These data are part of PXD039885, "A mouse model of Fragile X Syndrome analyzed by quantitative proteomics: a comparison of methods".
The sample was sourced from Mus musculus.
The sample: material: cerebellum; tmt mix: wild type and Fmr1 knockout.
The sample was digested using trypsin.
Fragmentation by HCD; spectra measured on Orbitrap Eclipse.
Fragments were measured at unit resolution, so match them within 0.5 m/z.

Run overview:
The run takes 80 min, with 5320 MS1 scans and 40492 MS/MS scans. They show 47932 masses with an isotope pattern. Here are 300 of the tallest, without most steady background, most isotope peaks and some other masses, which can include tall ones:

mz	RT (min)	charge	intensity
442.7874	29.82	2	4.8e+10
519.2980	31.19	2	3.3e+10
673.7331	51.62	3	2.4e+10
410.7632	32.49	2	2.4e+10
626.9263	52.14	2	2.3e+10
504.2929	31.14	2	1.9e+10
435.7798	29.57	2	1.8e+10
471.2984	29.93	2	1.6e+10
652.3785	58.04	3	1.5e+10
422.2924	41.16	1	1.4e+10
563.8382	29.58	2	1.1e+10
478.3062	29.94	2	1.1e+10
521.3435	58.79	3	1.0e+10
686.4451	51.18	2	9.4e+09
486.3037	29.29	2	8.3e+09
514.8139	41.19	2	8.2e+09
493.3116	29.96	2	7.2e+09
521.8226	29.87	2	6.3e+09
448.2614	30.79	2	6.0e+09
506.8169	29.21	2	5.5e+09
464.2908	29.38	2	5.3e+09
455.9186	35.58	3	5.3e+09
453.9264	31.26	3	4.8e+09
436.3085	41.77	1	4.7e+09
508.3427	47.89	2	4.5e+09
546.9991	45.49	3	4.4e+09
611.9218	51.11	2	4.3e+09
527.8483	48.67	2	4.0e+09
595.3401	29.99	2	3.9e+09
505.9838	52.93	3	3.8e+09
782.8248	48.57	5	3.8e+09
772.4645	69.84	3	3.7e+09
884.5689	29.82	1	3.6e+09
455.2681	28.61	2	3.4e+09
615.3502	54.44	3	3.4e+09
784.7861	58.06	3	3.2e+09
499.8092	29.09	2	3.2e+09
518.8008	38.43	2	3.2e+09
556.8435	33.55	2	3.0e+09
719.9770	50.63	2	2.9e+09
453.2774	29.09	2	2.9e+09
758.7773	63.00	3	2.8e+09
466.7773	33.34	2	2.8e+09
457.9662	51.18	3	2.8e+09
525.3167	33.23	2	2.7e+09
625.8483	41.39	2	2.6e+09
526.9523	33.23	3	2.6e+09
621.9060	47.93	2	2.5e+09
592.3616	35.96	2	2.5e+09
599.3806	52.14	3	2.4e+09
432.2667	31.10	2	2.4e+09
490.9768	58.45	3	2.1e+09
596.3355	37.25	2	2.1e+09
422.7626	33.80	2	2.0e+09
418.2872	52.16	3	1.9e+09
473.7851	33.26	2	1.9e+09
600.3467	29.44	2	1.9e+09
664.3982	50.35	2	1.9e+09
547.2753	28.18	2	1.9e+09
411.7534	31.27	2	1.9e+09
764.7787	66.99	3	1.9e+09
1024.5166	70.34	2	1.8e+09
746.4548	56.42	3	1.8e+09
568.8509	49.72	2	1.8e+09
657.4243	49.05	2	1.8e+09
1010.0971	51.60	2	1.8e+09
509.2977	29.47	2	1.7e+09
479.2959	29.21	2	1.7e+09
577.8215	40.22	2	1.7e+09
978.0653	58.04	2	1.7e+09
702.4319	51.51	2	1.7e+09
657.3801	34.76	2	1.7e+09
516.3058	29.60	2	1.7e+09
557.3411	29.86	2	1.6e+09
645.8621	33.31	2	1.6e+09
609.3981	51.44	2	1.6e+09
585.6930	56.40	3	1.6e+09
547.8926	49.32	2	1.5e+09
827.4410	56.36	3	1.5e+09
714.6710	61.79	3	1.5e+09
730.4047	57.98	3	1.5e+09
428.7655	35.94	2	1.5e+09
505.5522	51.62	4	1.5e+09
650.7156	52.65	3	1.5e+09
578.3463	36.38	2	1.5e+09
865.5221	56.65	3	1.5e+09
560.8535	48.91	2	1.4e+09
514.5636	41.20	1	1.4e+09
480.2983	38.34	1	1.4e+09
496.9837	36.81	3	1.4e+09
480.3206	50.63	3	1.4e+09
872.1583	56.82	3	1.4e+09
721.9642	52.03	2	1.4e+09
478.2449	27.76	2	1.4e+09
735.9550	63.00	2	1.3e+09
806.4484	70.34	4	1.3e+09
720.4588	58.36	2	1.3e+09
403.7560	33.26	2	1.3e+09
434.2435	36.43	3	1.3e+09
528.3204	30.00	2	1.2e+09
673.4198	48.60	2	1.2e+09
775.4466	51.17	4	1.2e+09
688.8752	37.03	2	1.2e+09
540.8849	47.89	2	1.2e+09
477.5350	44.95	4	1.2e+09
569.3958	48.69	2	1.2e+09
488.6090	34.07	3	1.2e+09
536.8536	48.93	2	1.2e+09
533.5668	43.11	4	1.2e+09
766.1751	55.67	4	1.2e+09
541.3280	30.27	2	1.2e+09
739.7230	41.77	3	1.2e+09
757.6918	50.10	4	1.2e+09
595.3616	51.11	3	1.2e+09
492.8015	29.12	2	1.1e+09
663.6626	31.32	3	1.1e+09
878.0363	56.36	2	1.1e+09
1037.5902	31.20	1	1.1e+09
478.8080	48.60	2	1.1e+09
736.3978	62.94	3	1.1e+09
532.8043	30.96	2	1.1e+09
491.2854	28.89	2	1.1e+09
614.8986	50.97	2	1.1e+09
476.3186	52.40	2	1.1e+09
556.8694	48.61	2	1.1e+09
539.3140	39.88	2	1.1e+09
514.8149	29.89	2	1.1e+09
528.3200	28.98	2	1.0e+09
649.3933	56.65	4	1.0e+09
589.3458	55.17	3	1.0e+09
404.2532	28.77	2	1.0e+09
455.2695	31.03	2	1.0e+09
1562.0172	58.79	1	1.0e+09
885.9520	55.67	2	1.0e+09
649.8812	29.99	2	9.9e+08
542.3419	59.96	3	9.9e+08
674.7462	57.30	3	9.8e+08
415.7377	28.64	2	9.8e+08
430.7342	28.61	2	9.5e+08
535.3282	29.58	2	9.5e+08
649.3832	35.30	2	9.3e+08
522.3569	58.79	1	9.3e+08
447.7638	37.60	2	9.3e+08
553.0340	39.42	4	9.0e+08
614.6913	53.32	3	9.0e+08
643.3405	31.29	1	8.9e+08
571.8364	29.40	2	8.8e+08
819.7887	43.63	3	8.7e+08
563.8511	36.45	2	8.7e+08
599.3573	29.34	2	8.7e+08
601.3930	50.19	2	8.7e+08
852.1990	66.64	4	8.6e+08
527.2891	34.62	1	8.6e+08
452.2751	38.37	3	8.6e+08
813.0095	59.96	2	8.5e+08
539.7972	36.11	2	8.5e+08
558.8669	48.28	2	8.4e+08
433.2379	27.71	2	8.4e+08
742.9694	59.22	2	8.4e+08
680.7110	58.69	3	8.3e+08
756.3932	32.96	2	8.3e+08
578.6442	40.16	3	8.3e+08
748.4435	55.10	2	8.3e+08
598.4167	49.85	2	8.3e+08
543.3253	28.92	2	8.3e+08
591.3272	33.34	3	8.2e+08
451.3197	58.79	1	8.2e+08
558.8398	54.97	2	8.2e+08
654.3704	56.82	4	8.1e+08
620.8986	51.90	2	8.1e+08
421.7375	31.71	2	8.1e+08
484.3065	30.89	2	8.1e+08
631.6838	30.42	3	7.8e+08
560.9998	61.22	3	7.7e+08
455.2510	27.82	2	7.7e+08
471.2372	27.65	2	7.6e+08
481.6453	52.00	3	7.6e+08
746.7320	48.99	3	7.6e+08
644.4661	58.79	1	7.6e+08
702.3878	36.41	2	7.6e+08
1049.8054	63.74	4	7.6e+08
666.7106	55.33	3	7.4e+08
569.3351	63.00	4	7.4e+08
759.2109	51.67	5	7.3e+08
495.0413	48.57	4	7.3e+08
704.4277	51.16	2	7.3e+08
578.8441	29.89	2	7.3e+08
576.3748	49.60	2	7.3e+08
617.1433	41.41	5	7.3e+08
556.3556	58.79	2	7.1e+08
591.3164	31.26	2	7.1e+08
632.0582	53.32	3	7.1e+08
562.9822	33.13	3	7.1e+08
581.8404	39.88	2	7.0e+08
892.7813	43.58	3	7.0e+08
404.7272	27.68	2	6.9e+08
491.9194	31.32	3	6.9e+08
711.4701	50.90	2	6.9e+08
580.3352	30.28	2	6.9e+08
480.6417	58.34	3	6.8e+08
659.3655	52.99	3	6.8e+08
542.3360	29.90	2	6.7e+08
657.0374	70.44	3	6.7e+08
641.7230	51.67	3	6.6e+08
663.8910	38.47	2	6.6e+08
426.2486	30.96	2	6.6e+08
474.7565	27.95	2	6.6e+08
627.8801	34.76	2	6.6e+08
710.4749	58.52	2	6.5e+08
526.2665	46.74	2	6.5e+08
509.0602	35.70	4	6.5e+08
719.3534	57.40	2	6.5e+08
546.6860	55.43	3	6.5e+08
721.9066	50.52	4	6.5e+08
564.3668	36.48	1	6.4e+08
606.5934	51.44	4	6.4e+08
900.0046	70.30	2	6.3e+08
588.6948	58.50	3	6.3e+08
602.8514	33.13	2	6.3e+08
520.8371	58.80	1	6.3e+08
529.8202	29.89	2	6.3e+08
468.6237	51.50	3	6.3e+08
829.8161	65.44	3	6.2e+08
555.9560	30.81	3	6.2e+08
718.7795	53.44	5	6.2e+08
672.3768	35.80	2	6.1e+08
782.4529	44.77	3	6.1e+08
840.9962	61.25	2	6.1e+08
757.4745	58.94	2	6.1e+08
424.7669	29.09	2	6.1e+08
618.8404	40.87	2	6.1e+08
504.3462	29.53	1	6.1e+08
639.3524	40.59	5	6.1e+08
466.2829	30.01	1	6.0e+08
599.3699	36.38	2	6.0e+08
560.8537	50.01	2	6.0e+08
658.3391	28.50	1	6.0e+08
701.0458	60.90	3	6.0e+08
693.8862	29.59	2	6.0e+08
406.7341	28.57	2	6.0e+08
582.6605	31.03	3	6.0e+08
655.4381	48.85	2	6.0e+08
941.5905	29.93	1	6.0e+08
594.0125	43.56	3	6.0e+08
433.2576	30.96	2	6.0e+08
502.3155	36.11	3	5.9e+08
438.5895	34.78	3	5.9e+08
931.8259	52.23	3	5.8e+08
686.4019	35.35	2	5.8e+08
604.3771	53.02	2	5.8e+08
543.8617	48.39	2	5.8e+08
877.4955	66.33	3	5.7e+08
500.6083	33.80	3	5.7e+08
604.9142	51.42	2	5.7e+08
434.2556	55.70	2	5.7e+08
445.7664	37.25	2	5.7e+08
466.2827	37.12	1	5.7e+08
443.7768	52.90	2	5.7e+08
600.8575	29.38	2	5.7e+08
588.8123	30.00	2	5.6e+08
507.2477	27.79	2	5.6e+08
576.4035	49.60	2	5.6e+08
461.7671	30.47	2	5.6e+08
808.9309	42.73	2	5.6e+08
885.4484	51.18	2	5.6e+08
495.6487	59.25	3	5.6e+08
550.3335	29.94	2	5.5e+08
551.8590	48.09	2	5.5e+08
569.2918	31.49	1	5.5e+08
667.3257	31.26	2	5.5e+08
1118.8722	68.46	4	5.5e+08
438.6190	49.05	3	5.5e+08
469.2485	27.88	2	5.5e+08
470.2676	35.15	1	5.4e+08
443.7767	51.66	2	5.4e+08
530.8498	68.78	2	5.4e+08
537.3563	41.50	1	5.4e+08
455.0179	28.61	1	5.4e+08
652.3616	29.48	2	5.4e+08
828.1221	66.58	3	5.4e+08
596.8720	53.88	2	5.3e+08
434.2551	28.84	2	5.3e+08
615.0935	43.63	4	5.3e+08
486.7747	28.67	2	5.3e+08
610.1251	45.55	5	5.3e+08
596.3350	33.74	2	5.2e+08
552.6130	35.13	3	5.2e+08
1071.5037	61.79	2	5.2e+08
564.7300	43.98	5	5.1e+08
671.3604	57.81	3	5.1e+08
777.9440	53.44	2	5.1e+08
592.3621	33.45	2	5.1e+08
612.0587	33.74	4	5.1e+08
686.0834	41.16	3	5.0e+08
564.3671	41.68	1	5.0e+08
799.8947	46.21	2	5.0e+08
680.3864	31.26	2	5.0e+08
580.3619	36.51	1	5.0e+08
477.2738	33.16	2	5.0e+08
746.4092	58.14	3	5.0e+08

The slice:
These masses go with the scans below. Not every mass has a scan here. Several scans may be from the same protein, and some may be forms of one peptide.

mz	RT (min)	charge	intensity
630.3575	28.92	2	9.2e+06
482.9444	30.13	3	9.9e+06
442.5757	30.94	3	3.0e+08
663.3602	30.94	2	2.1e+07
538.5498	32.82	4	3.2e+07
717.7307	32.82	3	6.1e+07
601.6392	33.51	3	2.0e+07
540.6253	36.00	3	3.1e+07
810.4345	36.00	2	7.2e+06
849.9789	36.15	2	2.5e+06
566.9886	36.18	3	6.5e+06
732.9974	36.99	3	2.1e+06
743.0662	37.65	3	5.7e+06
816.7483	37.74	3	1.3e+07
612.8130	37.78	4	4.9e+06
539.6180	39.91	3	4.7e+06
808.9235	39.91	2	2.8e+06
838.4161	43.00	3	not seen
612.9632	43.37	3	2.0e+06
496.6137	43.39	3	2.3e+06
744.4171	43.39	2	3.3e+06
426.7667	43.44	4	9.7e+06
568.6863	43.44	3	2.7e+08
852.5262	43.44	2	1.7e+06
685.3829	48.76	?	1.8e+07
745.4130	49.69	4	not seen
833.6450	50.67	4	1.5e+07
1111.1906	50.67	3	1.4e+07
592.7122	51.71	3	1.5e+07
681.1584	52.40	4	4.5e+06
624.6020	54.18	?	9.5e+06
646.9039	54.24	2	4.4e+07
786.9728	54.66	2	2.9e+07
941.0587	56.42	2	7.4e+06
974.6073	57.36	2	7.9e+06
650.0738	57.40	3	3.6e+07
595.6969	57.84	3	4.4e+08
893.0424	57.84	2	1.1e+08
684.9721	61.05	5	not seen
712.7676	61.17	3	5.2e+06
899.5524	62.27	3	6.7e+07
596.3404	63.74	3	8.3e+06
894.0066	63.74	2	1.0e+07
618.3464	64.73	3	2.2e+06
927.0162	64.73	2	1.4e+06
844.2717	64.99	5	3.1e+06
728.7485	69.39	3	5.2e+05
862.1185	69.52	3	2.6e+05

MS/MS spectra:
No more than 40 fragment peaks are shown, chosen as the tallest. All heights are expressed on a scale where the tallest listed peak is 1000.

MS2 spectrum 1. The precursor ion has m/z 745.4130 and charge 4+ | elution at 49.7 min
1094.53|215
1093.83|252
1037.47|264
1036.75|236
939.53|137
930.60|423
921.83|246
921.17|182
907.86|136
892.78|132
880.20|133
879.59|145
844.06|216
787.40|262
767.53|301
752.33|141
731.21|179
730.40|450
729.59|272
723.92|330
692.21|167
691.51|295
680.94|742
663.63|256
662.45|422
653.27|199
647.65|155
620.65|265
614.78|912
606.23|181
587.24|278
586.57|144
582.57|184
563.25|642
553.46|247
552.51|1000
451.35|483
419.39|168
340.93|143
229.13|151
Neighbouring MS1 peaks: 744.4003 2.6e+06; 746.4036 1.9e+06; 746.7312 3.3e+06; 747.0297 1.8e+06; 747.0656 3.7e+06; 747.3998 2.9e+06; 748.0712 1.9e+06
Annotation:
* 451.35 = y1
* 552.51 = y2
* 340.93 = y3(2+)
* 680.94 = y15(3+)
* 723.92 = y16(3+)
* 419.39 = b1
* 582.57 = b2
* 939.53 = b5
* 730.40 = b9(2+)
* 787.40 = b10(2+)
* 844.06 = b11(2+)
* 563.25 = b11(3+)
* 879.59 = b12(2+)
* 620.65 = b13(3+)
* 1036.75 = b15(2+)
* 691.51 = b15(3+)
* 1093.83 = b16(2+)
* 729.59 = b16(3+)
* 767.53 = b17(3+)
* 921.17 = b13-18(2+)
* 553.46 = y2 isotope
Top candidate: (+304.21)-NYVEELNRHLNATVNNLQTK(+304.21)
Assignment confidence: confident, 99%
Source protein: Protein RUFY3 (Rufy3, Q9D394)

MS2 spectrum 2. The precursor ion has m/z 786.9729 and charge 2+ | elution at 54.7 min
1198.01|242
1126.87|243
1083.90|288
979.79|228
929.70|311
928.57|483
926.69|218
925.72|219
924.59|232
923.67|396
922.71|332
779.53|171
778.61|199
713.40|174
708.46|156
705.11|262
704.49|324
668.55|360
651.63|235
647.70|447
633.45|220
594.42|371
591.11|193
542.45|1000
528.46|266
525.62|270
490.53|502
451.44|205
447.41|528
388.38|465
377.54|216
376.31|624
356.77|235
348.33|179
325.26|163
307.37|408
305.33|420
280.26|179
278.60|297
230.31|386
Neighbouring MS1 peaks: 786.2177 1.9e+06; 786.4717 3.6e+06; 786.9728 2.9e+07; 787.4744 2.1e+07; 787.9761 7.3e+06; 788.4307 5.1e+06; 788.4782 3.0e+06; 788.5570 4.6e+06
Annotation: -
Top candidate: unknown

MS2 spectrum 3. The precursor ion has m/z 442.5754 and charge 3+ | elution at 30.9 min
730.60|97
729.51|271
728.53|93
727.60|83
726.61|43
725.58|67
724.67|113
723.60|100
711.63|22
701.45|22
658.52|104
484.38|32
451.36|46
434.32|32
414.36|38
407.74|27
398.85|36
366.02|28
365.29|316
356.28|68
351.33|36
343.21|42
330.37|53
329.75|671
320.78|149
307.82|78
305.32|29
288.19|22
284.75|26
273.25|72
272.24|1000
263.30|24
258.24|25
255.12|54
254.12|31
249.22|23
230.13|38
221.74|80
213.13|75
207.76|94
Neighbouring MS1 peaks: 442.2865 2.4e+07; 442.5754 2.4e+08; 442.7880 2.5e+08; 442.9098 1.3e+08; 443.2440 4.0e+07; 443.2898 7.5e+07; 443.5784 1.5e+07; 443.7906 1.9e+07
Annotation:
* 272.24 = y2
* 484.38 = y4
* 658.52 = b3
* 329.75 = b3(2+)
* 729.51 = b4
* 365.29 = b4(2+)
* 320.78 = b3-18(2+)
* 414.36 = a1
* 730.60 = b4 isotope
Top candidate: (+304.21)-HTDAIPDPR
Assignment confidence: fairly confident, 90%
Source protein: Sarcoplasmic/endoplasmic reticulum calcium ATPase 3 (Atp2a3, Q64518)

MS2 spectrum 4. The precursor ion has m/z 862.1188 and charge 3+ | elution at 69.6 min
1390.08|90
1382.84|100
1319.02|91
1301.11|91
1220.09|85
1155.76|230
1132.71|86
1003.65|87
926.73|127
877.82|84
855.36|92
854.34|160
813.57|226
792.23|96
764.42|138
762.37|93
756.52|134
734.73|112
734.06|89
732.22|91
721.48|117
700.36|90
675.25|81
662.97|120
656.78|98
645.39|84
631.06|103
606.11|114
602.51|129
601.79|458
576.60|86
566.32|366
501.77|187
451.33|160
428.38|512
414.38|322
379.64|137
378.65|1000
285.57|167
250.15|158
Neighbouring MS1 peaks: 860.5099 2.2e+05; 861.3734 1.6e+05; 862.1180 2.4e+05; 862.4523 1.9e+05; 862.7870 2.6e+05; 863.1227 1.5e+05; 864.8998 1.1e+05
Annotation:
* 764.42 = y6
* 1382.84 = y11
* 792.23 = y13(2+)
* 250.15 = b2(2+)
* 285.57 = b3(2+)
* 756.52 = b5
* 378.65 = b5(2+)
* 428.38 = b6(2+)
* 501.77 = b7(2+)
* 566.32 = b8(2+)
* 601.79 = b9(2+)
* 734.06 = b11(2+)
* 854.34 = b13(2+)
* 645.39 = y5-18
Top candidate: (+304.21)-GHAADVFEAYTQLLTEM(+15.99)VLR
Assignment confidence: confident, 99%
Source protein: E3 ubiquitin-protein ligase UBR4 (Ubr4, A2AN08)

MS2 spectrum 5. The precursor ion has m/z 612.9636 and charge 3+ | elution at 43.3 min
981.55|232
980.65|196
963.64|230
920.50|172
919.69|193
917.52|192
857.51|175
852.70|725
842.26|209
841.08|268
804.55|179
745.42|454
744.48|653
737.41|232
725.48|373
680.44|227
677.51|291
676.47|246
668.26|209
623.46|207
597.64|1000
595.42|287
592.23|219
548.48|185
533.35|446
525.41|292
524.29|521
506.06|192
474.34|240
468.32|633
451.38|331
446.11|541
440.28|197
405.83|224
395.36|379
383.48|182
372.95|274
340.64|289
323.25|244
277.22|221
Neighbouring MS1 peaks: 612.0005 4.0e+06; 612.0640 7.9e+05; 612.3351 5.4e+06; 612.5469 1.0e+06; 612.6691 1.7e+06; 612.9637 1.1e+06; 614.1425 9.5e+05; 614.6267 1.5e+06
Annotation:
* 395.36 = y3
* 524.29 = y4
* 623.46 = y5
* 737.41 = y6
* 852.70 = y7
* 980.65 = y8
* 468.32 = b1
* 597.64 = b2
* 744.48 = b3
* 857.51 = b4
* 440.28 = a1
Top candidate: (+304.21)-YEM(+15.99)LQDNVEGYR
Assignment confidence: confident, 99%
Source protein: Nucleoprotein TPR (Tpr, F6ZDS4)

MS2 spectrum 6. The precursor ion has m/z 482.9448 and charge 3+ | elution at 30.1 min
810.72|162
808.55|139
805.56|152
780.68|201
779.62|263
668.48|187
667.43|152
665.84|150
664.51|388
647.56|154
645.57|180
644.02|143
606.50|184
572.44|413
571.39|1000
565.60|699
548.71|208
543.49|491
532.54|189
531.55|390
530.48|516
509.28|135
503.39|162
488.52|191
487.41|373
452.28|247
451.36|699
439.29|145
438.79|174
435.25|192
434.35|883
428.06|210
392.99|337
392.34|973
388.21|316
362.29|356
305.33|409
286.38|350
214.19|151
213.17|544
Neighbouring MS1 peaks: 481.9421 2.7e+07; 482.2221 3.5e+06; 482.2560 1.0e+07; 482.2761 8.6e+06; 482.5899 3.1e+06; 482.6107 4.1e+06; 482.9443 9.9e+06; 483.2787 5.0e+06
Annotation:
* 451.36 = y1
* 565.60 = y2
* 664.51 = y3
* 779.62 = y4
* 438.79 = y5(2+)
* 434.35 = b1
* 571.39 = b2
* 286.38 = b2(2+)
* 668.48 = b3
* 392.34 = b4(2+)
* 647.56 = y3-17
* 543.49 = a2
* 435.25 = b1 isotope
* 452.28 = y1 isotope
* 572.44 = b2 isotope
Top candidate: (+304.21)-EHPDVNK(+304.21)
Assignment confidence: confident, 99%
Source protein: E3 ubiquitin-protein ligase UBR4 (Ubr4, A2AN08)

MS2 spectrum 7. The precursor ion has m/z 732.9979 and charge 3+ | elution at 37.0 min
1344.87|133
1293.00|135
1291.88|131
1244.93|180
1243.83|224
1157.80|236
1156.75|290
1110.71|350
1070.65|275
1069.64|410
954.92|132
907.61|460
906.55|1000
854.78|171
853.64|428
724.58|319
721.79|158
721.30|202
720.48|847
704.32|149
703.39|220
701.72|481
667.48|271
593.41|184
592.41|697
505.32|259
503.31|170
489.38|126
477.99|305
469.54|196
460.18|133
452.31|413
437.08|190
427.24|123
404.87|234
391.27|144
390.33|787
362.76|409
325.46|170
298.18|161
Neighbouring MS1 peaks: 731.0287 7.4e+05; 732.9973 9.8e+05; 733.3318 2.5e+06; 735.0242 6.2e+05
Annotation:
* 390.33 = y4
* 505.32 = y5
* 592.41 = y6
* 720.48 = y7
* 906.55 = y8
* 1069.64 = y9
* 1156.75 = y10
* 1344.87 = y12
* 452.31 = b1
* 667.48 = b3
* 724.58 = b4
* 853.64 = b5
* 477.99 = b6(2+)
* 703.39 = y7-17
* 391.27 = y4 isotope
* 593.41 = y6 isotope
* 721.30 = y7 isotope
* 854.78 = b5 isotope
* 907.61 = y8 isotope
* 1070.65 = y9 isotope
* 1157.80 = y10 isotope
Top candidate: (+304.21)-M(+15.99)TNGETSSYWQSDGSAR
Assignment confidence: confident, 99%
Source protein: Zinc finger ZZ-type and EF-hand domain-containing protein 1 (Zzef1, Q5SSH7)

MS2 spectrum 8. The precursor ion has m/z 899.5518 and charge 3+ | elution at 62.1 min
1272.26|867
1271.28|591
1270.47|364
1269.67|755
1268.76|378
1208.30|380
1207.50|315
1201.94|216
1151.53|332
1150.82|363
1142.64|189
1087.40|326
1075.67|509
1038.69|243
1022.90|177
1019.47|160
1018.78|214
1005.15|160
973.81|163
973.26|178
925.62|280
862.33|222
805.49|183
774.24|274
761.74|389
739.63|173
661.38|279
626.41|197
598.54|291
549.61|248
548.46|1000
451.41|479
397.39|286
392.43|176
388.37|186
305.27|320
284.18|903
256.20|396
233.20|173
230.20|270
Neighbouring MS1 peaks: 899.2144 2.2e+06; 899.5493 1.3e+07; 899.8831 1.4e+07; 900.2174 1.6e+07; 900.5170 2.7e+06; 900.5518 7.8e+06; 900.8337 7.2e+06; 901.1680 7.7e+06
Annotation:
* 451.41 = y1
* 548.46 = y2
* 774.24 = y8(2+)
* 973.26 = y11(2+)
* 1022.90 = y12(2+)
* 1207.50 = y15(2+)
* 805.49 = y15(3+)
* 862.33 = y17(3+)
* 284.18 = b3
* 397.39 = b4
* 1018.78 = b15(2+)
* 256.20 = a3
* 661.38 = y3 or y6(2+)
* 1150.82 = y14(2+) or b10
* 549.61 = y2 isotope
Top candidate: (+42.01)-AAVLQQVLERPELNK(+304.21)LPK(+304.21)
Assignment confidence: confident, 99%
Source protein: Nucleoprotein TPR (Tpr, F6ZDS4)

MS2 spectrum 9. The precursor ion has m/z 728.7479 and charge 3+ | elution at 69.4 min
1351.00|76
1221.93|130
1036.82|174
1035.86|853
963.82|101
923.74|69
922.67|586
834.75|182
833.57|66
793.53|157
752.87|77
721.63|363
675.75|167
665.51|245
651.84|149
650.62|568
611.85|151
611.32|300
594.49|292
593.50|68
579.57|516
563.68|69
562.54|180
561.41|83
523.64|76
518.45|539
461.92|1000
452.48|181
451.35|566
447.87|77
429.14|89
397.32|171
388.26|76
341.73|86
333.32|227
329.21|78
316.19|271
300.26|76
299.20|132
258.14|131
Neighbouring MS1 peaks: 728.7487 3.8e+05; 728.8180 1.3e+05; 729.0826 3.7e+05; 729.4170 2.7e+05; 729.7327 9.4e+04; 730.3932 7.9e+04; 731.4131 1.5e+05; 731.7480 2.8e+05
Annotation:
* 451.35 = y1
* 579.57 = y2
* 650.62 = y3
* 721.63 = y4
* 834.75 = y5
* 963.82 = y6
* 523.64 = b2
* 594.49 = b3
* 665.51 = b4
* 333.32 = b4(2+)
* 793.53 = b5
* 397.32 = b5(2+)
* 922.67 = b6
* 461.92 = b6(2+)
* 1035.86 = b7
* 518.45 = b7(2+)
* 1221.93 = b8
* 611.32 = b8(2+)
* 1351.00 = b9
* 562.54 = y2-17
* 563.68 = y2-17 isotope
* 923.74 = b6 isotope
* 1036.82 = b7 isotope
Top candidate: (+304.21)-FAAAQELWELAAQK(+304.21)
Assignment confidence: confident, 99%
Source protein: Biliverdin reductase A (Blvra, Q9CY64)

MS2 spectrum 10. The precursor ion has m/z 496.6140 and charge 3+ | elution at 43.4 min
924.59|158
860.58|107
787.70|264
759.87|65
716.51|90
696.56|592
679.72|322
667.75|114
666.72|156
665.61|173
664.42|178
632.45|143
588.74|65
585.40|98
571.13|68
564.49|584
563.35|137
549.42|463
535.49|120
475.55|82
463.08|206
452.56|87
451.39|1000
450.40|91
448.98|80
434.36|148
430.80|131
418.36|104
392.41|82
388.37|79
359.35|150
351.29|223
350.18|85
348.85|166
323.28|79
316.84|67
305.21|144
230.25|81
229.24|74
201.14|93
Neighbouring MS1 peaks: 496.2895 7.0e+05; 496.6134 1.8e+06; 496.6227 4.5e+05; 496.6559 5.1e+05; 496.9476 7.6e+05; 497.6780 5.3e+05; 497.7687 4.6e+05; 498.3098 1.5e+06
Annotation:
* 451.39 = y1
* 564.49 = y2
* 679.72 = y3
* 434.36 = b1
* 549.42 = b2
* 696.56 = b3
* 924.59 = b5
* 463.08 = b5(2+)
* 452.56 = y1 isotope
Top candidate: (+304.21)-EDM(+15.99)IDIK(+304.21)
Assignment confidence: confident, 99%
Source protein: Ras-related protein Rab-6A (Rab6a, P35279)

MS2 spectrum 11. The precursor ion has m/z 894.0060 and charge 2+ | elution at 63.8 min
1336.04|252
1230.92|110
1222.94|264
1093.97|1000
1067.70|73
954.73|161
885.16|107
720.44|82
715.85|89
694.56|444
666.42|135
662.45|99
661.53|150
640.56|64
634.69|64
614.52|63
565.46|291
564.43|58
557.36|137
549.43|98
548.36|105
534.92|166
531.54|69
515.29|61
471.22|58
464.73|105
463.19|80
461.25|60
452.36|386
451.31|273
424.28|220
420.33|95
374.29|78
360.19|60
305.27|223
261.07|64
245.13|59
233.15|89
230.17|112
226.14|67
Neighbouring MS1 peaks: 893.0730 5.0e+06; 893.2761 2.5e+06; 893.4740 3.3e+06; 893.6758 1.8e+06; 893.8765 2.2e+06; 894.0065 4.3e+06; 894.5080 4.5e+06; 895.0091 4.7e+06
Annotation:
* 557.36 = y5
* 720.44 = y6
* 1093.97 = y9
* 1222.94 = y10
* 1336.04 = y11
* 452.36 = b1
* 565.46 = b2
* 694.56 = b3
* 954.73 = b5
* 1067.70 = b6
* 1230.92 = b7
* 245.13 = y2-17
* 424.28 = a1
* 666.42 = a3
* 885.16 = p-18(2+)
Top candidate: (+304.21)-FLEPYIYPVVSR
Assignment confidence: confident, 99%
Source protein: UPF0729 protein C18orf32 homolog (Q91WE4)

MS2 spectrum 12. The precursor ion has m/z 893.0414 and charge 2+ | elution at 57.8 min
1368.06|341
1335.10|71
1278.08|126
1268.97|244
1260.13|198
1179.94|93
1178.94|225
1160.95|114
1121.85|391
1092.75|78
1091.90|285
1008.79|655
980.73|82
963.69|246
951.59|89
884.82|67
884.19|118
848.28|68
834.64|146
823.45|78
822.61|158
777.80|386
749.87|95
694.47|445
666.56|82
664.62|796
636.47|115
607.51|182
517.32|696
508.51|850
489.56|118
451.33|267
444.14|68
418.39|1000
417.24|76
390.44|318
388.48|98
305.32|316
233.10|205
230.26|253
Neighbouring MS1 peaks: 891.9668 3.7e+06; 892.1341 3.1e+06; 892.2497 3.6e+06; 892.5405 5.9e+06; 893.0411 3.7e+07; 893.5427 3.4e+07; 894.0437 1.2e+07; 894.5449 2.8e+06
Annotation:
* 451.33 = y1
* 508.51 = y2
* 607.51 = y3
* 694.47 = y4
* 822.61 = y5
* 951.59 = y6
* 1008.79 = y7
* 1121.85 = y8
* 1268.97 = y9
* 1368.06 = y10
* 418.39 = b1
* 517.32 = b2
* 664.62 = b3
* 777.80 = b4
* 834.64 = b5
* 963.69 = b6
* 1091.90 = b7
* 1178.94 = b8
* 1278.08 = b9
* 1335.10 = b10
* 1160.95 = b8-18
* 390.44 = a1
* 489.56 = a2
* 636.47 = a3
* 749.87 = a4
* 884.19 = p-18(2+)
* 823.45 = y5 isotope
* 1092.75 = b7 isotope
* 1179.94 = b8 isotope
Top candidate: (+304.21)-LVFLGEQSVGK(+304.21)
Assignment confidence: confident, 99%
Source protein: Ras-related protein Rab-6A (Rab6a, P35279) (or a close relative)

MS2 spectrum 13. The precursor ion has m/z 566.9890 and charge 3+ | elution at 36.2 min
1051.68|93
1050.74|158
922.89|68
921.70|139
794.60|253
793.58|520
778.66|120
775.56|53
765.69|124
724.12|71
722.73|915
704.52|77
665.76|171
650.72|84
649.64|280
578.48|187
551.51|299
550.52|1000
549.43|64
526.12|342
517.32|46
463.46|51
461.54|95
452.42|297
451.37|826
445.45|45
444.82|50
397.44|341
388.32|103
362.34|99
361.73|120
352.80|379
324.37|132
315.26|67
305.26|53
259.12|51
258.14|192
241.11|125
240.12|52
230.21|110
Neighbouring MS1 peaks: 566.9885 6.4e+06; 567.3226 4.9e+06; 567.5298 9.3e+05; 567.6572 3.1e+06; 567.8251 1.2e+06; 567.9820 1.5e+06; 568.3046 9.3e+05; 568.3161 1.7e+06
Annotation:
* 451.37 = y1
* 550.52 = y2
* 649.64 = y3
* 778.66 = y4
* 362.34 = b1
* 463.46 = b2
* 578.48 = b3
* 665.76 = b4
* 722.73 = b5
* 361.73 = b5(2+)
* 793.58 = b6
* 397.44 = b6(2+)
* 921.70 = b7
* 461.54 = b7(2+)
* 1050.74 = b8
* 526.12 = b8(2+)
* 704.52 = b5-18
* 352.80 = b5-18(2+)
* 775.56 = b6-18
* 388.32 = b6-18(2+)
* 452.42 = y1 isotope
* 551.51 = y2 isotope
* 650.72 = y3 isotope
* 794.60 = b6 isotope
* 922.89 = b7 isotope
* 1051.68 = b8 isotope
Top candidate: (+304.21)-GTDSGAQEVVK(+304.21)
Assignment confidence: confident, 99%
Source protein: Brefeldin A-inhibited guanine nucleotide-exchange protein 2 (Arfgef2, A2A5R2)

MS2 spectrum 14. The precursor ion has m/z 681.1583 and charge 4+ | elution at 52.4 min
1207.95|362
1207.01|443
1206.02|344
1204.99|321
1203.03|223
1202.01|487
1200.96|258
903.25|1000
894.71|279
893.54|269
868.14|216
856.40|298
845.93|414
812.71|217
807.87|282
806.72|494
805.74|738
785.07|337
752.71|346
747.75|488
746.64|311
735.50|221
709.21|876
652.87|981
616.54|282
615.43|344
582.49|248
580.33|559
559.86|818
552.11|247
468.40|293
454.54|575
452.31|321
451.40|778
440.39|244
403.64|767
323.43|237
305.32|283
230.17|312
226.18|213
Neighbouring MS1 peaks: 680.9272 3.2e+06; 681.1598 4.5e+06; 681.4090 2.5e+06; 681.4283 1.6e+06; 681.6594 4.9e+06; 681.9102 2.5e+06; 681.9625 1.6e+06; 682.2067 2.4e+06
Annotation:
* 451.40 = y1
* 226.18 = y1(2+)
* 580.33 = y2
* 805.74 = y4
* 454.54 = b3(2+)
* 709.21 = b7(2+)
* 752.71 = b8(2+)
* 845.93 = b10(2+)
* 893.54 = b11-18(2+)
* 652.87 = b6(2+) or y9(2+)
* 452.31 = y1 isotope
* 806.72 = y4 isotope
Top candidate: (+304.21)-GIK(+304.21)PIWISGENIPQEK(+304.21)
Assignment confidence: confident, 99%
Source protein: Programmed cell death protein 2 (Pdcd2, P46718)

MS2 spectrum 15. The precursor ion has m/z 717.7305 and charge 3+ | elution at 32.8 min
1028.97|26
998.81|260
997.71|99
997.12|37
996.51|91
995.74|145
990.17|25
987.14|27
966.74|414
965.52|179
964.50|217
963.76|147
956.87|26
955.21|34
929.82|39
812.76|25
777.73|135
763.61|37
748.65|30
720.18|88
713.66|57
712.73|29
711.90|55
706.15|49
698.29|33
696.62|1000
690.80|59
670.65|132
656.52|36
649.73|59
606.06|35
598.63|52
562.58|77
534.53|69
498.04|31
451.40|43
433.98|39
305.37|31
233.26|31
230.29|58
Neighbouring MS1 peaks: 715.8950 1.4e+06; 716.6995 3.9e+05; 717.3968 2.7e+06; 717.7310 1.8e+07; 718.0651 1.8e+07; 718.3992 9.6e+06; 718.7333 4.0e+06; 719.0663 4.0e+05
Annotation:
* 451.40 = y1
* 598.63 = y2
* 713.66 = y3
* 812.76 = y4
* 433.98 = b2(2+)
* 498.04 = b3(2+)
* 562.58 = b4(2+)
* 606.06 = b5(2+)
* 670.65 = b6(2+)
* 720.18 = b7(2+)
* 777.73 = b8(2+)
* 696.62 = y3-17
* 966.74 = a3
Top candidate: (+304.21)-K(+304.21)EQESEVDM(+15.99)K(+304.21)
Assignment confidence: confident, 99%
Source protein: NADH dehydrogenase [ubiquinone] iron-sulfur protein 8, mitochondrial (Ndufs8, Q8K3J1)

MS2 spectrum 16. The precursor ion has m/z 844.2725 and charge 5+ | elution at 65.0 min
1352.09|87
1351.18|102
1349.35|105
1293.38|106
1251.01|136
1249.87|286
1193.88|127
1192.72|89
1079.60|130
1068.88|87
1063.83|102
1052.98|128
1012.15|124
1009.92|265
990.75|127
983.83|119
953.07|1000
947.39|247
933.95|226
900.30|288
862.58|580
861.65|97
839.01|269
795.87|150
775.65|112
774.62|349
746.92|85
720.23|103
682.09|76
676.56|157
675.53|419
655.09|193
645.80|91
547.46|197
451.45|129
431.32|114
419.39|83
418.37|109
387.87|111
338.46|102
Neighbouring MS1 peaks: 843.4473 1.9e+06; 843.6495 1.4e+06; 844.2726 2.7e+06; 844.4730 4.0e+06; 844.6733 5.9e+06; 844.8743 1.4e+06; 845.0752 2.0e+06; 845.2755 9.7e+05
Annotation:
* 451.45 = y1
* 655.09 = y6(2+)
* 795.87 = y15(3+)
* 862.58 = y17(3+)
* 1349.35 = y18(2+)
* 900.30 = y18(3+)
* 933.95 = y19(3+)
* 418.37 = b1
* 547.46 = b2
* 675.53 = b3
* 338.46 = b3(2+)
* 774.62 = b4
* 387.87 = b4(2+)
* 861.65 = b5
* 1192.72 = b8
* 1249.87 = b9
* 682.09 = b10(2+)
* 1193.88 = y5-18
* 676.56 = b3 isotope
* 775.65 = b4 isotope
* 1251.01 = b9 isotope
Top candidate: (+304.21)-LEQVSSDEGIGTLAENLLEALREHPDVNK(+304.21)K(+304.21)
Assignment confidence: confident, 99%
Source protein: E3 ubiquitin-protein ligase UBR4 (Ubr4, A2AN08)

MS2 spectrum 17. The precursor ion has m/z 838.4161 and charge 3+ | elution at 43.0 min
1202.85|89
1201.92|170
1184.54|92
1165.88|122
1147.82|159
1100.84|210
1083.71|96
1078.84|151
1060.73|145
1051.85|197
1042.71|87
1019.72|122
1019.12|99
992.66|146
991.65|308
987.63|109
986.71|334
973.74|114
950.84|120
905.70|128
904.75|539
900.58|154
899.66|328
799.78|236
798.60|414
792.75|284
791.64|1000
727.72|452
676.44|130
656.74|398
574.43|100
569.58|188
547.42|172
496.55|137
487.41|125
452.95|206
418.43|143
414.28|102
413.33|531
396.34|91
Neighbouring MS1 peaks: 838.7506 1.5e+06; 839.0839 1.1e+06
Annotation:
* 413.33 = y4
* 569.58 = y5
* 656.74 = y6
* 727.72 = y7
* 798.60 = y8
* 899.66 = y9
* 986.71 = y10
* 1100.84 = y11
* 1201.92 = y12
* 418.43 = b1
* 547.42 = b2
* 676.44 = b3
* 791.64 = b4
* 904.75 = b5
* 991.65 = b6
* 1078.84 = b7
* 1165.88 = b8
* 1060.73 = b7-18
* 1147.82 = b8-18
* 414.28 = y4 isotope
* 792.75 = b4 isotope
* 799.78 = y8 isotope
* 900.58 = y9 isotope
* 905.70 = b5 isotope
* 987.63 = y10 isotope
* 992.66 = b6 isotope
* 1202.85 = y12 isotope
Top candidate: (+304.21)-LEEDISSSM(+15.99)TNSTAASRPPVT
Assignment confidence: confident, 99%
Source protein: Poly(rC)-binding protein 2 (Pcbp2, Q61990)

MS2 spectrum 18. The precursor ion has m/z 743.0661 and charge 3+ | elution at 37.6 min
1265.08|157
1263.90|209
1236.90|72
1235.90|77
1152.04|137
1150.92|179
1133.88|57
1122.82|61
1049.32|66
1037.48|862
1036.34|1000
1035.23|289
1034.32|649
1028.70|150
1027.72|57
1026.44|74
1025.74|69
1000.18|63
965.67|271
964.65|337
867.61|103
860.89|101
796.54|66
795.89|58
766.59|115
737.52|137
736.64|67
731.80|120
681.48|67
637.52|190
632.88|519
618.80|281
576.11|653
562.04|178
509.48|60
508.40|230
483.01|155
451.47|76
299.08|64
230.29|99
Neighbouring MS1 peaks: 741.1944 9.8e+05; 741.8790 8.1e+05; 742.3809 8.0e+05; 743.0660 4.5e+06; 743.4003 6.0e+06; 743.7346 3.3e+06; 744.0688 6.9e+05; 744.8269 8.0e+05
Annotation:
* 451.47 = y1
* 508.40 = y2
* 637.52 = y3
* 766.59 = y4
* 867.61 = y5
* 964.65 = y6
* 483.01 = y6(2+)
* 576.11 = b7(2+)
* 1263.90 = b8
* 731.80 = b10(2+)
* 795.89 = b11(2+)
* 860.89 = b12(2+)
* 736.64 = b3-17
* 737.52 = p-18(3+)
* 509.48 = y2 isotope
* 1265.08 = b8 isotope
Top candidate: (+304.21)-ERYGPNELPTEEGK(+304.21)
Assignment confidence: confident, 99%
Source protein: Sarcoplasmic/endoplasmic reticulum calcium ATPase 3 (Atp2a3, Q64518)

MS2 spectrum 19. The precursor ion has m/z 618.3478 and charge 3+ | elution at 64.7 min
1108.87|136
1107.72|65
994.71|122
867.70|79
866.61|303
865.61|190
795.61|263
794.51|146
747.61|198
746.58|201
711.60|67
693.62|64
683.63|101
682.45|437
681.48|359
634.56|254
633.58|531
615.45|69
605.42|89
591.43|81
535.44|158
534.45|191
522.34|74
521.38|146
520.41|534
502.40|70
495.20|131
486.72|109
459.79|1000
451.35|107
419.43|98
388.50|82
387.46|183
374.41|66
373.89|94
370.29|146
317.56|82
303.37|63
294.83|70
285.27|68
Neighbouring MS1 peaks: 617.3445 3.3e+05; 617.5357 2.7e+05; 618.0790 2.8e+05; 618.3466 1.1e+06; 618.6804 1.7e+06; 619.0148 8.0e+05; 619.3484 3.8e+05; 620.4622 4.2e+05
Annotation:
* 387.46 = y3
* 534.45 = y4
* 681.48 = y5
* 794.51 = y6
* 865.61 = y7
* 1107.72 = y10
* 419.43 = b1
* 520.41 = b2
* 633.58 = b3
* 317.56 = b3(2+)
* 746.58 = b4
* 373.89 = b4(2+)
* 495.20 = b7(2+)
* 370.29 = y3-17
* 502.40 = b2-18
* 615.45 = b3-18
* 521.38 = b2 isotope
* 634.56 = b3 isotope
Top candidate: (+304.21)-NTLLNGAAIFFPDR
Assignment confidence: confident, 99%
Source protein: Zinc finger ZZ-type and EF-hand domain-containing protein 1 (Zzef1, Q5SSH7)

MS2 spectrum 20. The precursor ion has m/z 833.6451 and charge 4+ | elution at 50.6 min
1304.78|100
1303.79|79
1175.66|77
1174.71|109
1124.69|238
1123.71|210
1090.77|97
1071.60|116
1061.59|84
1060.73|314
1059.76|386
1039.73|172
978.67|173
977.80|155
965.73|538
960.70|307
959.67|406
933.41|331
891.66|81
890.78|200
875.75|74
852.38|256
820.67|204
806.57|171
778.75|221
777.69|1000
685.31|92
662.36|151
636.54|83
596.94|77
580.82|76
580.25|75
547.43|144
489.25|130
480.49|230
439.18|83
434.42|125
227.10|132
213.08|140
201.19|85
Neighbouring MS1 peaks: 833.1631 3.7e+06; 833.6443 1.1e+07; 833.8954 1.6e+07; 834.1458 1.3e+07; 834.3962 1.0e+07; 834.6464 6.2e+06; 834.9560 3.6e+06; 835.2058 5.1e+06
Annotation:
* 489.25 = y4
* 636.54 = y5
* 1123.71 = y9
* 852.38 = y14(2+)
* 434.42 = b1
* 547.43 = b2
* 662.36 = b3
* 777.69 = b4
* 890.78 = b5
* 977.80 = b6
* 1090.77 = b7
* 959.67 = b6-18
* 778.75 = b4 isotope
* 891.66 = b5 isotope
* 960.70 = b6-18 isotope
Top candidate: (+304.21)-ELDDISLTPDPEPTHEDPNYLM(+15.99)ANER
Assignment confidence: fairly confident, 90%
Source protein: Protein RUFY3 (Rufy3, Q9D394)

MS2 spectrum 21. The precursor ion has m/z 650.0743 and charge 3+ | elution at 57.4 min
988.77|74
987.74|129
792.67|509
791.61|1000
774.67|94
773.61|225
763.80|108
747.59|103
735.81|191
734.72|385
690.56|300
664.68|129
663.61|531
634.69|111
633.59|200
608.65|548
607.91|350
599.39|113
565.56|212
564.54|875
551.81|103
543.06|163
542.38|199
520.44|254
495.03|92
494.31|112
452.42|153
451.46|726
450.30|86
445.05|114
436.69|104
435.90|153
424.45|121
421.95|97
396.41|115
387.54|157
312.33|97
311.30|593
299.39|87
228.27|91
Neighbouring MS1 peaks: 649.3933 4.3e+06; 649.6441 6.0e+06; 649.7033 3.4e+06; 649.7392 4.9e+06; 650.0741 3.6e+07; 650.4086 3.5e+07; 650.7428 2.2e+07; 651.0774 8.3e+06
Annotation:
* 451.46 = y1
* 564.54 = y2
* 663.61 = y3
* 734.72 = y4
* 424.45 = y5(2+)
* 520.44 = b3
* 633.59 = b4
* 690.56 = b5
* 791.61 = b6
* 445.05 = b7(2+)
* 987.74 = b8
* 494.31 = b8(2+)
* 607.91 = b10(2+)
* 773.61 = b6-18
* 435.90 = b7-18(2+)
* 452.42 = y1 isotope
* 565.56 = y2 isotope
* 664.68 = y3 isotope
* 735.81 = y4 isotope
* 774.67 = b6-18 isotope
* 792.67 = b6 isotope
* 988.77 = b8 isotope
Top candidate: (+304.21)-GSALGTPVNLAVLK(+304.21)
Assignment confidence: confident, 99%
Source protein: Glutamate receptor (Gria3, A2VDF5)

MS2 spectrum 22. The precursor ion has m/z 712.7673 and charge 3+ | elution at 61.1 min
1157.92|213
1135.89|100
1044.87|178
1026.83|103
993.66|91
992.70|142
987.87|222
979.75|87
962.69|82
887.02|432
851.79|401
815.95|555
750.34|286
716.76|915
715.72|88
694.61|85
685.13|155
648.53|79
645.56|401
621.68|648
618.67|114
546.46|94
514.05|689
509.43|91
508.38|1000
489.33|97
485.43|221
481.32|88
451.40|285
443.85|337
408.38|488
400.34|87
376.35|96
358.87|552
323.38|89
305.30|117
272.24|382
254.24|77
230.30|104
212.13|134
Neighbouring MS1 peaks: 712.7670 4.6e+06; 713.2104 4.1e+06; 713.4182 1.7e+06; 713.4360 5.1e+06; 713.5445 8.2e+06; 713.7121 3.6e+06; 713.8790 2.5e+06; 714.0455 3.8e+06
Annotation:
* 451.40 = y1
* 508.38 = y2
* 621.68 = y3
* 851.79 = y5
* 979.75 = y6
* 376.35 = b1
* 489.33 = b2
* 546.46 = b3
* 645.56 = b4
* 716.76 = b5
* 887.02 = b7
* 987.87 = b8
* 1044.87 = b9
* 1157.92 = b10
* 962.69 = y6-17
* 485.43 = b8-18(2+)
* 1026.83 = b9-18
* 514.05 = b9-18(2+)
* 685.13 = b12-18(2+)
* 509.43 = y2 isotope
Top candidate: (+304.21)-ALGVAVATGLQTELGK(+304.21)
Assignment confidence: confident, 99%
Source protein: Sarcoplasmic/endoplasmic reticulum calcium ATPase 3 (Atp2a3, Q64518)

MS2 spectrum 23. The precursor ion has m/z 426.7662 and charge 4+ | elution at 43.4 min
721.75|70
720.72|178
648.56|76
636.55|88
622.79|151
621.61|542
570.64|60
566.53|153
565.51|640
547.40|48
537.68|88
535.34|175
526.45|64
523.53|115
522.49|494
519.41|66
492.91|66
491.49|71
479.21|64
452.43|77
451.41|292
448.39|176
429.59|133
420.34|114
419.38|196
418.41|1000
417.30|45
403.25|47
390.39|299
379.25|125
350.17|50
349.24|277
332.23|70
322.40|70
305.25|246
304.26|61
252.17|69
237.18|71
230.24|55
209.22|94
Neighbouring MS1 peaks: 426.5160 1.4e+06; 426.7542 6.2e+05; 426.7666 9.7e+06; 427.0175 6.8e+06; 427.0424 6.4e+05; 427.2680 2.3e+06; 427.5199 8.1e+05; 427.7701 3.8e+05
Annotation:
* 451.41 = y1
* 522.49 = y2
* 621.61 = y3
* 720.72 = y4
* 429.59 = y5(2+)
* 570.64 = y8(2+)
* 418.41 = b1
* 565.51 = b2
* 636.55 = b3
* 492.91 = b6(2+)
* 547.40 = b2-18
* 390.39 = a1
* 419.38 = b1 isotope
* 452.43 = y1 isotope
* 523.53 = y2 isotope
* 566.53 = b2 isotope
* 622.79 = y3 isotope
* 721.75 = y4 isotope
Top candidate: (+304.21)-IFAPNHVVAK(+304.21)
Assignment confidence: confident, 99%
Source protein: Large ribosomal subunit protein eL20 (Rpl18a, P62717)

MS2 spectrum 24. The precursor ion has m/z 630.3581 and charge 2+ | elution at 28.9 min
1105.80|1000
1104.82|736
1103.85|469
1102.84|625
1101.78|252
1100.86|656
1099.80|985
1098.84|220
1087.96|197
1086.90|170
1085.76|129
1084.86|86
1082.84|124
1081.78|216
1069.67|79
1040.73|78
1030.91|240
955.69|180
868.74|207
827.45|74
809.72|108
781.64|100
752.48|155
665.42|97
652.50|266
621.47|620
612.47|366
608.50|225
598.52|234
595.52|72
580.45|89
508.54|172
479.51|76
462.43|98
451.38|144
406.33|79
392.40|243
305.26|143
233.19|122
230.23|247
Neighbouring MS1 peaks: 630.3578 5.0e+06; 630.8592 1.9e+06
Annotation:
* 508.54 = y2
* 595.52 = y3
* 652.50 = y4
* 781.64 = y5
* 868.74 = y6
* 392.40 = b1
* 479.51 = b2
* 608.50 = b3
* 665.42 = b4
* 752.48 = b5
* 462.43 = b2-17
* 580.45 = a3
* 451.38 = a2 or y1
* 621.47 = p-18(2+)
Top candidate: (+304.21)-SSEGSGK(+304.21)
Assignment confidence: confident, 99%
Source protein: 1-phosphatidylinositol 4,5-bisphosphate phosphodiesterase beta-1 (Plcb1, Q9Z1B3)

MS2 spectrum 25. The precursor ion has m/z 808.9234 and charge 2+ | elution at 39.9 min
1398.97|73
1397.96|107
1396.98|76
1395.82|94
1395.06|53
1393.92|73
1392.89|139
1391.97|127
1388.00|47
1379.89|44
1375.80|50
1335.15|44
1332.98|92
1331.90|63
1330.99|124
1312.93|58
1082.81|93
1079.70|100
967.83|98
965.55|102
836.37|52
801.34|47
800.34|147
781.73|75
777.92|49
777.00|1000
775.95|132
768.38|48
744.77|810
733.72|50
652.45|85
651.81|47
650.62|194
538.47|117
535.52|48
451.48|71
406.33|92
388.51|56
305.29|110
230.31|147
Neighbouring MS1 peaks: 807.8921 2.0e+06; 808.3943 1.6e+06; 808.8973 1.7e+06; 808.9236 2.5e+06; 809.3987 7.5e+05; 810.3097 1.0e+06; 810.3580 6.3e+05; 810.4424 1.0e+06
Annotation:
* 451.48 = y1
* 538.47 = y2
* 652.45 = y3
* 781.73 = y4
* 967.83 = y5
* 1082.81 = y6
* 406.33 = b1
* 535.52 = b2
* 650.62 = b3
* 836.37 = b4
* 965.55 = b5
* 1079.70 = b6
* 800.34 = p-18(2+)
* 651.81 = b3 isotope
Top candidate: (+304.21)-TEDWENSK(+304.21)
Assignment confidence: confident, 99%
Source protein: Small ribosomal subunit protein mS35 (Mrps35, Q8BJZ4)

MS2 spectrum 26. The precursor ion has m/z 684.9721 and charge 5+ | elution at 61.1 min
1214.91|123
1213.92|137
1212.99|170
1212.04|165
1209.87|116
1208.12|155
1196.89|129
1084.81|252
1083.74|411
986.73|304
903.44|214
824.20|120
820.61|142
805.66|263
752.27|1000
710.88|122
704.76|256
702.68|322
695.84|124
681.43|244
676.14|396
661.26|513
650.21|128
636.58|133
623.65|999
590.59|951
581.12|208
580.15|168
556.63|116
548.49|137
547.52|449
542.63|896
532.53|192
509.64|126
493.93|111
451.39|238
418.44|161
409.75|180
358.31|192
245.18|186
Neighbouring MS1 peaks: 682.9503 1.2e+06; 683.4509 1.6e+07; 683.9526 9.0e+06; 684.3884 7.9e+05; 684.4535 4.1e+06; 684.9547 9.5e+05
Annotation:
* 681.43 = y5
* 986.73 = y8
* 493.93 = y8(2+)
* 1083.74 = y9
* 542.63 = y9(2+)
* 1196.89 = y10
* 418.44 = b1
* 805.66 = b5
* 702.68 = b10(2+)
* 752.27 = b11(2+)
* 820.61 = b12(2+)
* 590.59 = b13(3+)
* 623.65 = b14(3+)
* 661.26 = b15(3+)
* 1084.81 = y9 isotope
Top candidate: (+304.21)-ISNADERLEAVHEVLMLLPPAHYETLR
Assignment confidence: confident, 99%
Source protein: Beta-chimaerin (Chn2, Q80XD1)

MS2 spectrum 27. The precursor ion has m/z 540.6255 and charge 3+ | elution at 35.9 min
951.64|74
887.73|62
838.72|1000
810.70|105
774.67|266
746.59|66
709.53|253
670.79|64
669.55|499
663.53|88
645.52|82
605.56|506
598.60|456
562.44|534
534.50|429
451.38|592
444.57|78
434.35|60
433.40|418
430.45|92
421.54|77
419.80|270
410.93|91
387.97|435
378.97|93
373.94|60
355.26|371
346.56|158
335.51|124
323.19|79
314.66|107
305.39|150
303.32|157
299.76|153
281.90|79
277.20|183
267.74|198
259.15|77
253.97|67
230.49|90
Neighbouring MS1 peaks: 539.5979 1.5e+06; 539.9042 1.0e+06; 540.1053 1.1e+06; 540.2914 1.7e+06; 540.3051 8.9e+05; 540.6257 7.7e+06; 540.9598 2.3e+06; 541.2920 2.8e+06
Annotation:
* 451.38 = y1
* 598.60 = y2
* 299.76 = y2(2+)
* 669.55 = y3
* 335.51 = y3(2+)
* 433.40 = b1
* 562.44 = b2
* 281.90 = b2(2+)
* 709.53 = b3
* 419.80 = b4(2+)
* 951.64 = b5
* 410.93 = b4-18(2+)
* 534.50 = a2
* 434.35 = b1 isotope
Top candidate: (+304.21)-QEM(+15.99)ELAM(+15.99)K(+304.21)
Assignment confidence: confident, 99%
Source protein: Protein RUFY3 (Rufy3, Q9D394)

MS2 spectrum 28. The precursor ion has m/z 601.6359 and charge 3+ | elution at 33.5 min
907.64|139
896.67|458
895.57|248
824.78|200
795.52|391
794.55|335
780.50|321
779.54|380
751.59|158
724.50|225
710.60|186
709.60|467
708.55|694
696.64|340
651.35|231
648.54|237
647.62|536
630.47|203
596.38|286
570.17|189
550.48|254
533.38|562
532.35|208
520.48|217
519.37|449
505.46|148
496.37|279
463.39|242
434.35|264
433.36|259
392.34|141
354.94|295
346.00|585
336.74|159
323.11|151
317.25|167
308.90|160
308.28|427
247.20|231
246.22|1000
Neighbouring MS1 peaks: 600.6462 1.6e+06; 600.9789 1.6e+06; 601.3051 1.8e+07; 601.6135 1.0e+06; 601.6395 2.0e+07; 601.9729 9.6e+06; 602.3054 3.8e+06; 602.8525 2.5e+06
Annotation: -
Top candidate: unidentified

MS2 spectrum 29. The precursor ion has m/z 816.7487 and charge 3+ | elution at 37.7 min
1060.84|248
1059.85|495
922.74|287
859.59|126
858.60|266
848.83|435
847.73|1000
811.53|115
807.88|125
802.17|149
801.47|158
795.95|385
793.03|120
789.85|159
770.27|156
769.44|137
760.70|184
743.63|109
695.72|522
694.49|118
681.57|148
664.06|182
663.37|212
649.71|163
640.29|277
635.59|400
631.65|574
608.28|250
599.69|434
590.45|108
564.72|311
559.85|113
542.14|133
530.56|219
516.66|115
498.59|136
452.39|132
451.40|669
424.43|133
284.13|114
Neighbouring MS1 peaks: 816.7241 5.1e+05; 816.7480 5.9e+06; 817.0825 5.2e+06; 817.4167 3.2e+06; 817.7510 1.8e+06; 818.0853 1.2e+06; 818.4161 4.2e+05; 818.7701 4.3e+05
Annotation:
* 451.40 = y1
* 564.72 = y2
* 635.59 = y3
* 847.73 = y5
* 1059.85 = y7
* 694.49 = b4
* 922.74 = b6
* 631.65 = b9(2+)
* 801.47 = b12(2+)
* 424.43 = a1 or y5(2+)
* 530.56 = b7(2+) or y7(2+)
* 695.72 = y10(2+) or b10(2+)
* 848.83 = y5 isotope
* 1060.84 = y7 isotope
Top candidate: (+304.21)-M(+15.99)NGALDHSDQPDPDAIK(+304.21)
Assignment confidence: confident, 99%
Source protein: CUGBP Elav-like family member 2 (Celf2, Q9Z0H4)

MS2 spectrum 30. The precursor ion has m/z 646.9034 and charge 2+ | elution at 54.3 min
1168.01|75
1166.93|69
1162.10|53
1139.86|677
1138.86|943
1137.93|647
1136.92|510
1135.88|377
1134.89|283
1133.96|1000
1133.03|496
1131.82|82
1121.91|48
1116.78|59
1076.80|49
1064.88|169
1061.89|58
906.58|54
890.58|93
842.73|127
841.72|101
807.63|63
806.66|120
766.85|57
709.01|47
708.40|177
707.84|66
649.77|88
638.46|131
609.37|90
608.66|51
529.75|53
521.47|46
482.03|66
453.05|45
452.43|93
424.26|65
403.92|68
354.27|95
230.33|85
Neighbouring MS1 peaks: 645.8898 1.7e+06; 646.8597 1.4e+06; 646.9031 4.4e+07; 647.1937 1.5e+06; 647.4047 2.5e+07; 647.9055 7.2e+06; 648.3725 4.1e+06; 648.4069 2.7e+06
Annotation:
* 841.72 = y9
* 452.43 = b1
* 608.66 = b3
* 806.66 = b5
* 1061.89 = b8
* 424.26 = a1
* 807.63 = b5 isotope
Top candidate: (+304.21)-FGVVVVGVGR
Assignment confidence: fairly confident, 90%
Source protein: Biliverdin reductase A (Blvra, Q9CY64)

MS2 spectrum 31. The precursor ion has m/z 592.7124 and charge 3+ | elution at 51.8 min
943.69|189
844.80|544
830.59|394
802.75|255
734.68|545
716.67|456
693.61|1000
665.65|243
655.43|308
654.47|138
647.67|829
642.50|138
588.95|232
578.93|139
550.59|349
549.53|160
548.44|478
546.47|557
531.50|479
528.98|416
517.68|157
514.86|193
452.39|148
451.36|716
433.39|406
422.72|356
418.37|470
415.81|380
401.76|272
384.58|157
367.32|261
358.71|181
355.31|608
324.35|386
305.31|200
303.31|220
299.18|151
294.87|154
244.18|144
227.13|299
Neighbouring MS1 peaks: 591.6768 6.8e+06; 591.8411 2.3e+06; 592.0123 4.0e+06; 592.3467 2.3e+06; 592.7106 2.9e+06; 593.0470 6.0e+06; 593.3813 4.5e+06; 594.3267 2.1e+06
Annotation:
* 451.36 = y1
* 550.59 = y2
* 647.67 = y3
* 734.68 = y4
* 418.37 = b1
* 716.67 = b4
* 844.80 = b5
* 422.72 = b5(2+)
* 943.69 = b6
* 433.39 = y1-18
* 452.39 = y1 isotope
Top candidate: (+304.21)-LLGQQVVSPVK(+304.21)
Assignment confidence: confident, 99%
Source protein: Malonyl-CoA-acyl carrier protein transacylase, mitochondrial (Mcat, Q8R3F5)

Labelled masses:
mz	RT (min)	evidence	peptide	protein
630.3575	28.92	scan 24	(+304.21)-SSEGSGK(+304.21)	Plcb1
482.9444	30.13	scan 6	(+304.21)-EHPDVNK(+304.21)	Ubr4
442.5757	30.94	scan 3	(+304.21)-HTDAIPDPR	Atp2a3
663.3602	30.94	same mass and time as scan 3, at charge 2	(+304.21)-HTDAIPDPR	Atp2a3
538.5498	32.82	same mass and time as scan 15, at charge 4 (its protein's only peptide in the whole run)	(+304.21)-K(+304.21)EQESEVDM(+15.99)K(+304.21)	Ndufs8 (rests on one peptide)
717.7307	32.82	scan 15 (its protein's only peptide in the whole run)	(+304.21)-K(+304.21)EQESEVDM(+15.99)K(+304.21)	Ndufs8 (rests on one peptide)
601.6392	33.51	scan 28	unknown	-
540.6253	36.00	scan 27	(+304.21)-QEM(+15.99)ELAM(+15.99)K(+304.21)	Rufy3
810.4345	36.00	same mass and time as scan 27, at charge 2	(+304.21)-QEM(+15.99)ELAM(+15.99)K(+304.21)	Rufy3
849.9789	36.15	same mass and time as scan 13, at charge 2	(+304.21)-GTDSGAQEVVK(+304.21)	Arfgef2
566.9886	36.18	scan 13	(+304.21)-GTDSGAQEVVK(+304.21)	Arfgef2
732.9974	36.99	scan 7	(+304.21)-M(+15.99)TNGETSSYWQSDGSAR	Zzef1
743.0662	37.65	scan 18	(+304.21)-ERYGPNELPTEEGK(+304.21)	Atp2a3
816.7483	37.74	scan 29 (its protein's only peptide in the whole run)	(+304.21)-M(+15.99)NGALDHSDQPDPDAIK(+304.21)	Celf2 (rests on one peptide)
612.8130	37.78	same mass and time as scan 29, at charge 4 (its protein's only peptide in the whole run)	(+304.21)-M(+15.99)NGALDHSDQPDPDAIK(+304.21)	Celf2 (rests on one peptide)
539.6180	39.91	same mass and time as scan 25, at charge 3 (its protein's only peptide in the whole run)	(+304.21)-TEDWENSK(+304.21)	Mrps35 (rests on one peptide)
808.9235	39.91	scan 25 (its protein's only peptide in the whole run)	(+304.21)-TEDWENSK(+304.21)	Mrps35 (rests on one peptide)
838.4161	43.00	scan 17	(+304.21)-LEEDISSSM(+15.99)TNSTAASRPPVT	Pcbp2
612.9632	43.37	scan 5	(+304.21)-YEM(+15.99)LQDNVEGYR	Tpr
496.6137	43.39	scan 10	(+304.21)-EDM(+15.99)IDIK(+304.21)	Rab6a
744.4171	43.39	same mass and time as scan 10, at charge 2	(+304.21)-EDM(+15.99)IDIK(+304.21)	Rab6a
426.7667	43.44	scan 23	(+304.21)-IFAPNHVVAK(+304.21)	Rpl18a
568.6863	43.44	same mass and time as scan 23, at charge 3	(+304.21)-IFAPNHVVAK(+304.21)	Rpl18a
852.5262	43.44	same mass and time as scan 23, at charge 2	(+304.21)-IFAPNHVVAK(+304.21)	Rpl18a
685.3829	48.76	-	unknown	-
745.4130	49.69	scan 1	(+304.21)-NYVEELNRHLNATVNNLQTK(+304.21)	Rufy3
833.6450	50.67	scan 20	(+304.21)-ELDDISLTPDPEPTHEDPNYLM(+15.99)ANER	Rufy3
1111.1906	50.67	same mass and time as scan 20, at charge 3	(+304.21)-ELDDISLTPDPEPTHEDPNYLM(+15.99)ANER	Rufy3
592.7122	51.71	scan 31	(+304.21)-LLGQQVVSPVK(+304.21)	Mcat
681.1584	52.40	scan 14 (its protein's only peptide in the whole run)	(+304.21)-GIK(+304.21)PIWISGENIPQEK(+304.21)	Pdcd2 (rests on one peptide)
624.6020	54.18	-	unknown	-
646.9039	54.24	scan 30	(+304.21)-FGVVVVGVGR	Blvra
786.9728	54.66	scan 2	unknown	-
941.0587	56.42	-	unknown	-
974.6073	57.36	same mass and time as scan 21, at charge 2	(+304.21)-GSALGTPVNLAVLK(+304.21)	Gria3
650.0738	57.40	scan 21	(+304.21)-GSALGTPVNLAVLK(+304.21)	Gria3
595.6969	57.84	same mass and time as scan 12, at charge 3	(+304.21)-LVFLGEQSVGK(+304.21)	Rab6a (or a close relative)
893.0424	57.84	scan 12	(+304.21)-LVFLGEQSVGK(+304.21)	Rab6a (or a close relative)
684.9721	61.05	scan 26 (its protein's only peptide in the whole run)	(+304.21)-ISNADERLEAVHEVLMLLPPAHYETLR	Chn2 (rests on one peptide)
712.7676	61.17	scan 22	(+304.21)-ALGVAVATGLQTELGK(+304.21)	Atp2a3
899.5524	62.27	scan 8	(+42.01)-AAVLQQVLERPELNK(+304.21)LPK(+304.21)	Tpr
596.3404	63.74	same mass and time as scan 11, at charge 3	(+304.21)-FLEPYIYPVVSR	UPF0729 protein C18orf32 homolog (Q91WE4)
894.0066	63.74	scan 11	(+304.21)-FLEPYIYPVVSR	UPF0729 protein C18orf32 homolog (Q91WE4)
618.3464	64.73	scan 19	(+304.21)-NTLLNGAAIFFPDR	Zzef1
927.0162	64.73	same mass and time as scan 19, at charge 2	(+304.21)-NTLLNGAAIFFPDR	Zzef1
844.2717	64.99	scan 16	(+304.21)-LEQVSSDEGIGTLAENLLEALREHPDVNK(+304.21)K(+304.21)	Ubr4
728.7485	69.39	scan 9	(+304.21)-FAAAQELWELAAQK(+304.21)	Blvra
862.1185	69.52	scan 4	(+304.21)-GHAADVFEAYTQLLTEM(+15.99)VLR	Ubr4

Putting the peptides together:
- Scans 1, 20 and 27: 3 peptides of Protein RUFY3 (Rufy3, Q9D394). These scans cover residues 44-69, 265-284 and 371-378 of its 469 residues.
- Scans 3, 18 and 22: 3 peptides of Sarcoplasmic/endoplasmic reticulum calcium ATPase 3 (Atp2a3, Q64518). These scans cover residues 34-47, 190-198 and 219-234 of its 999 residues.
- Scans 4, 6 and 16: 3 peptides of E3 ubiquitin-protein ligase UBR4 (Ubr4, A2AN08). These scans cover residues 3144-3163 and 4748-4777 of its 5180 residues.
- Scans 5 and 8: 2 peptides of Nucleoprotein TPR (Tpr, F6ZDS4). These scans cover residues 76-93 and 799-810 of its 2431 residues.
- Scans 7 and 19: 2 peptides of Zinc finger ZZ-type and EF-hand domain-containing protein 1 (Zzef1, Q5SSH7). These scans cover residues 268-284 and 857-870 of its 2924 residues.
- Scans 9 and 30: 2 peptides of Biliverdin reductase A (Blvra, Q9CY64). These scans cover residues 9-18 and 103-116 of its 295 residues.
- Scans 10 and 12: 2 peptides of Ras-related protein Rab-6A (Rab6a, P35279). These scans cover residues 16-26 and 186-192 of its 208 residues. 1 of the peptides could also come from a close relative.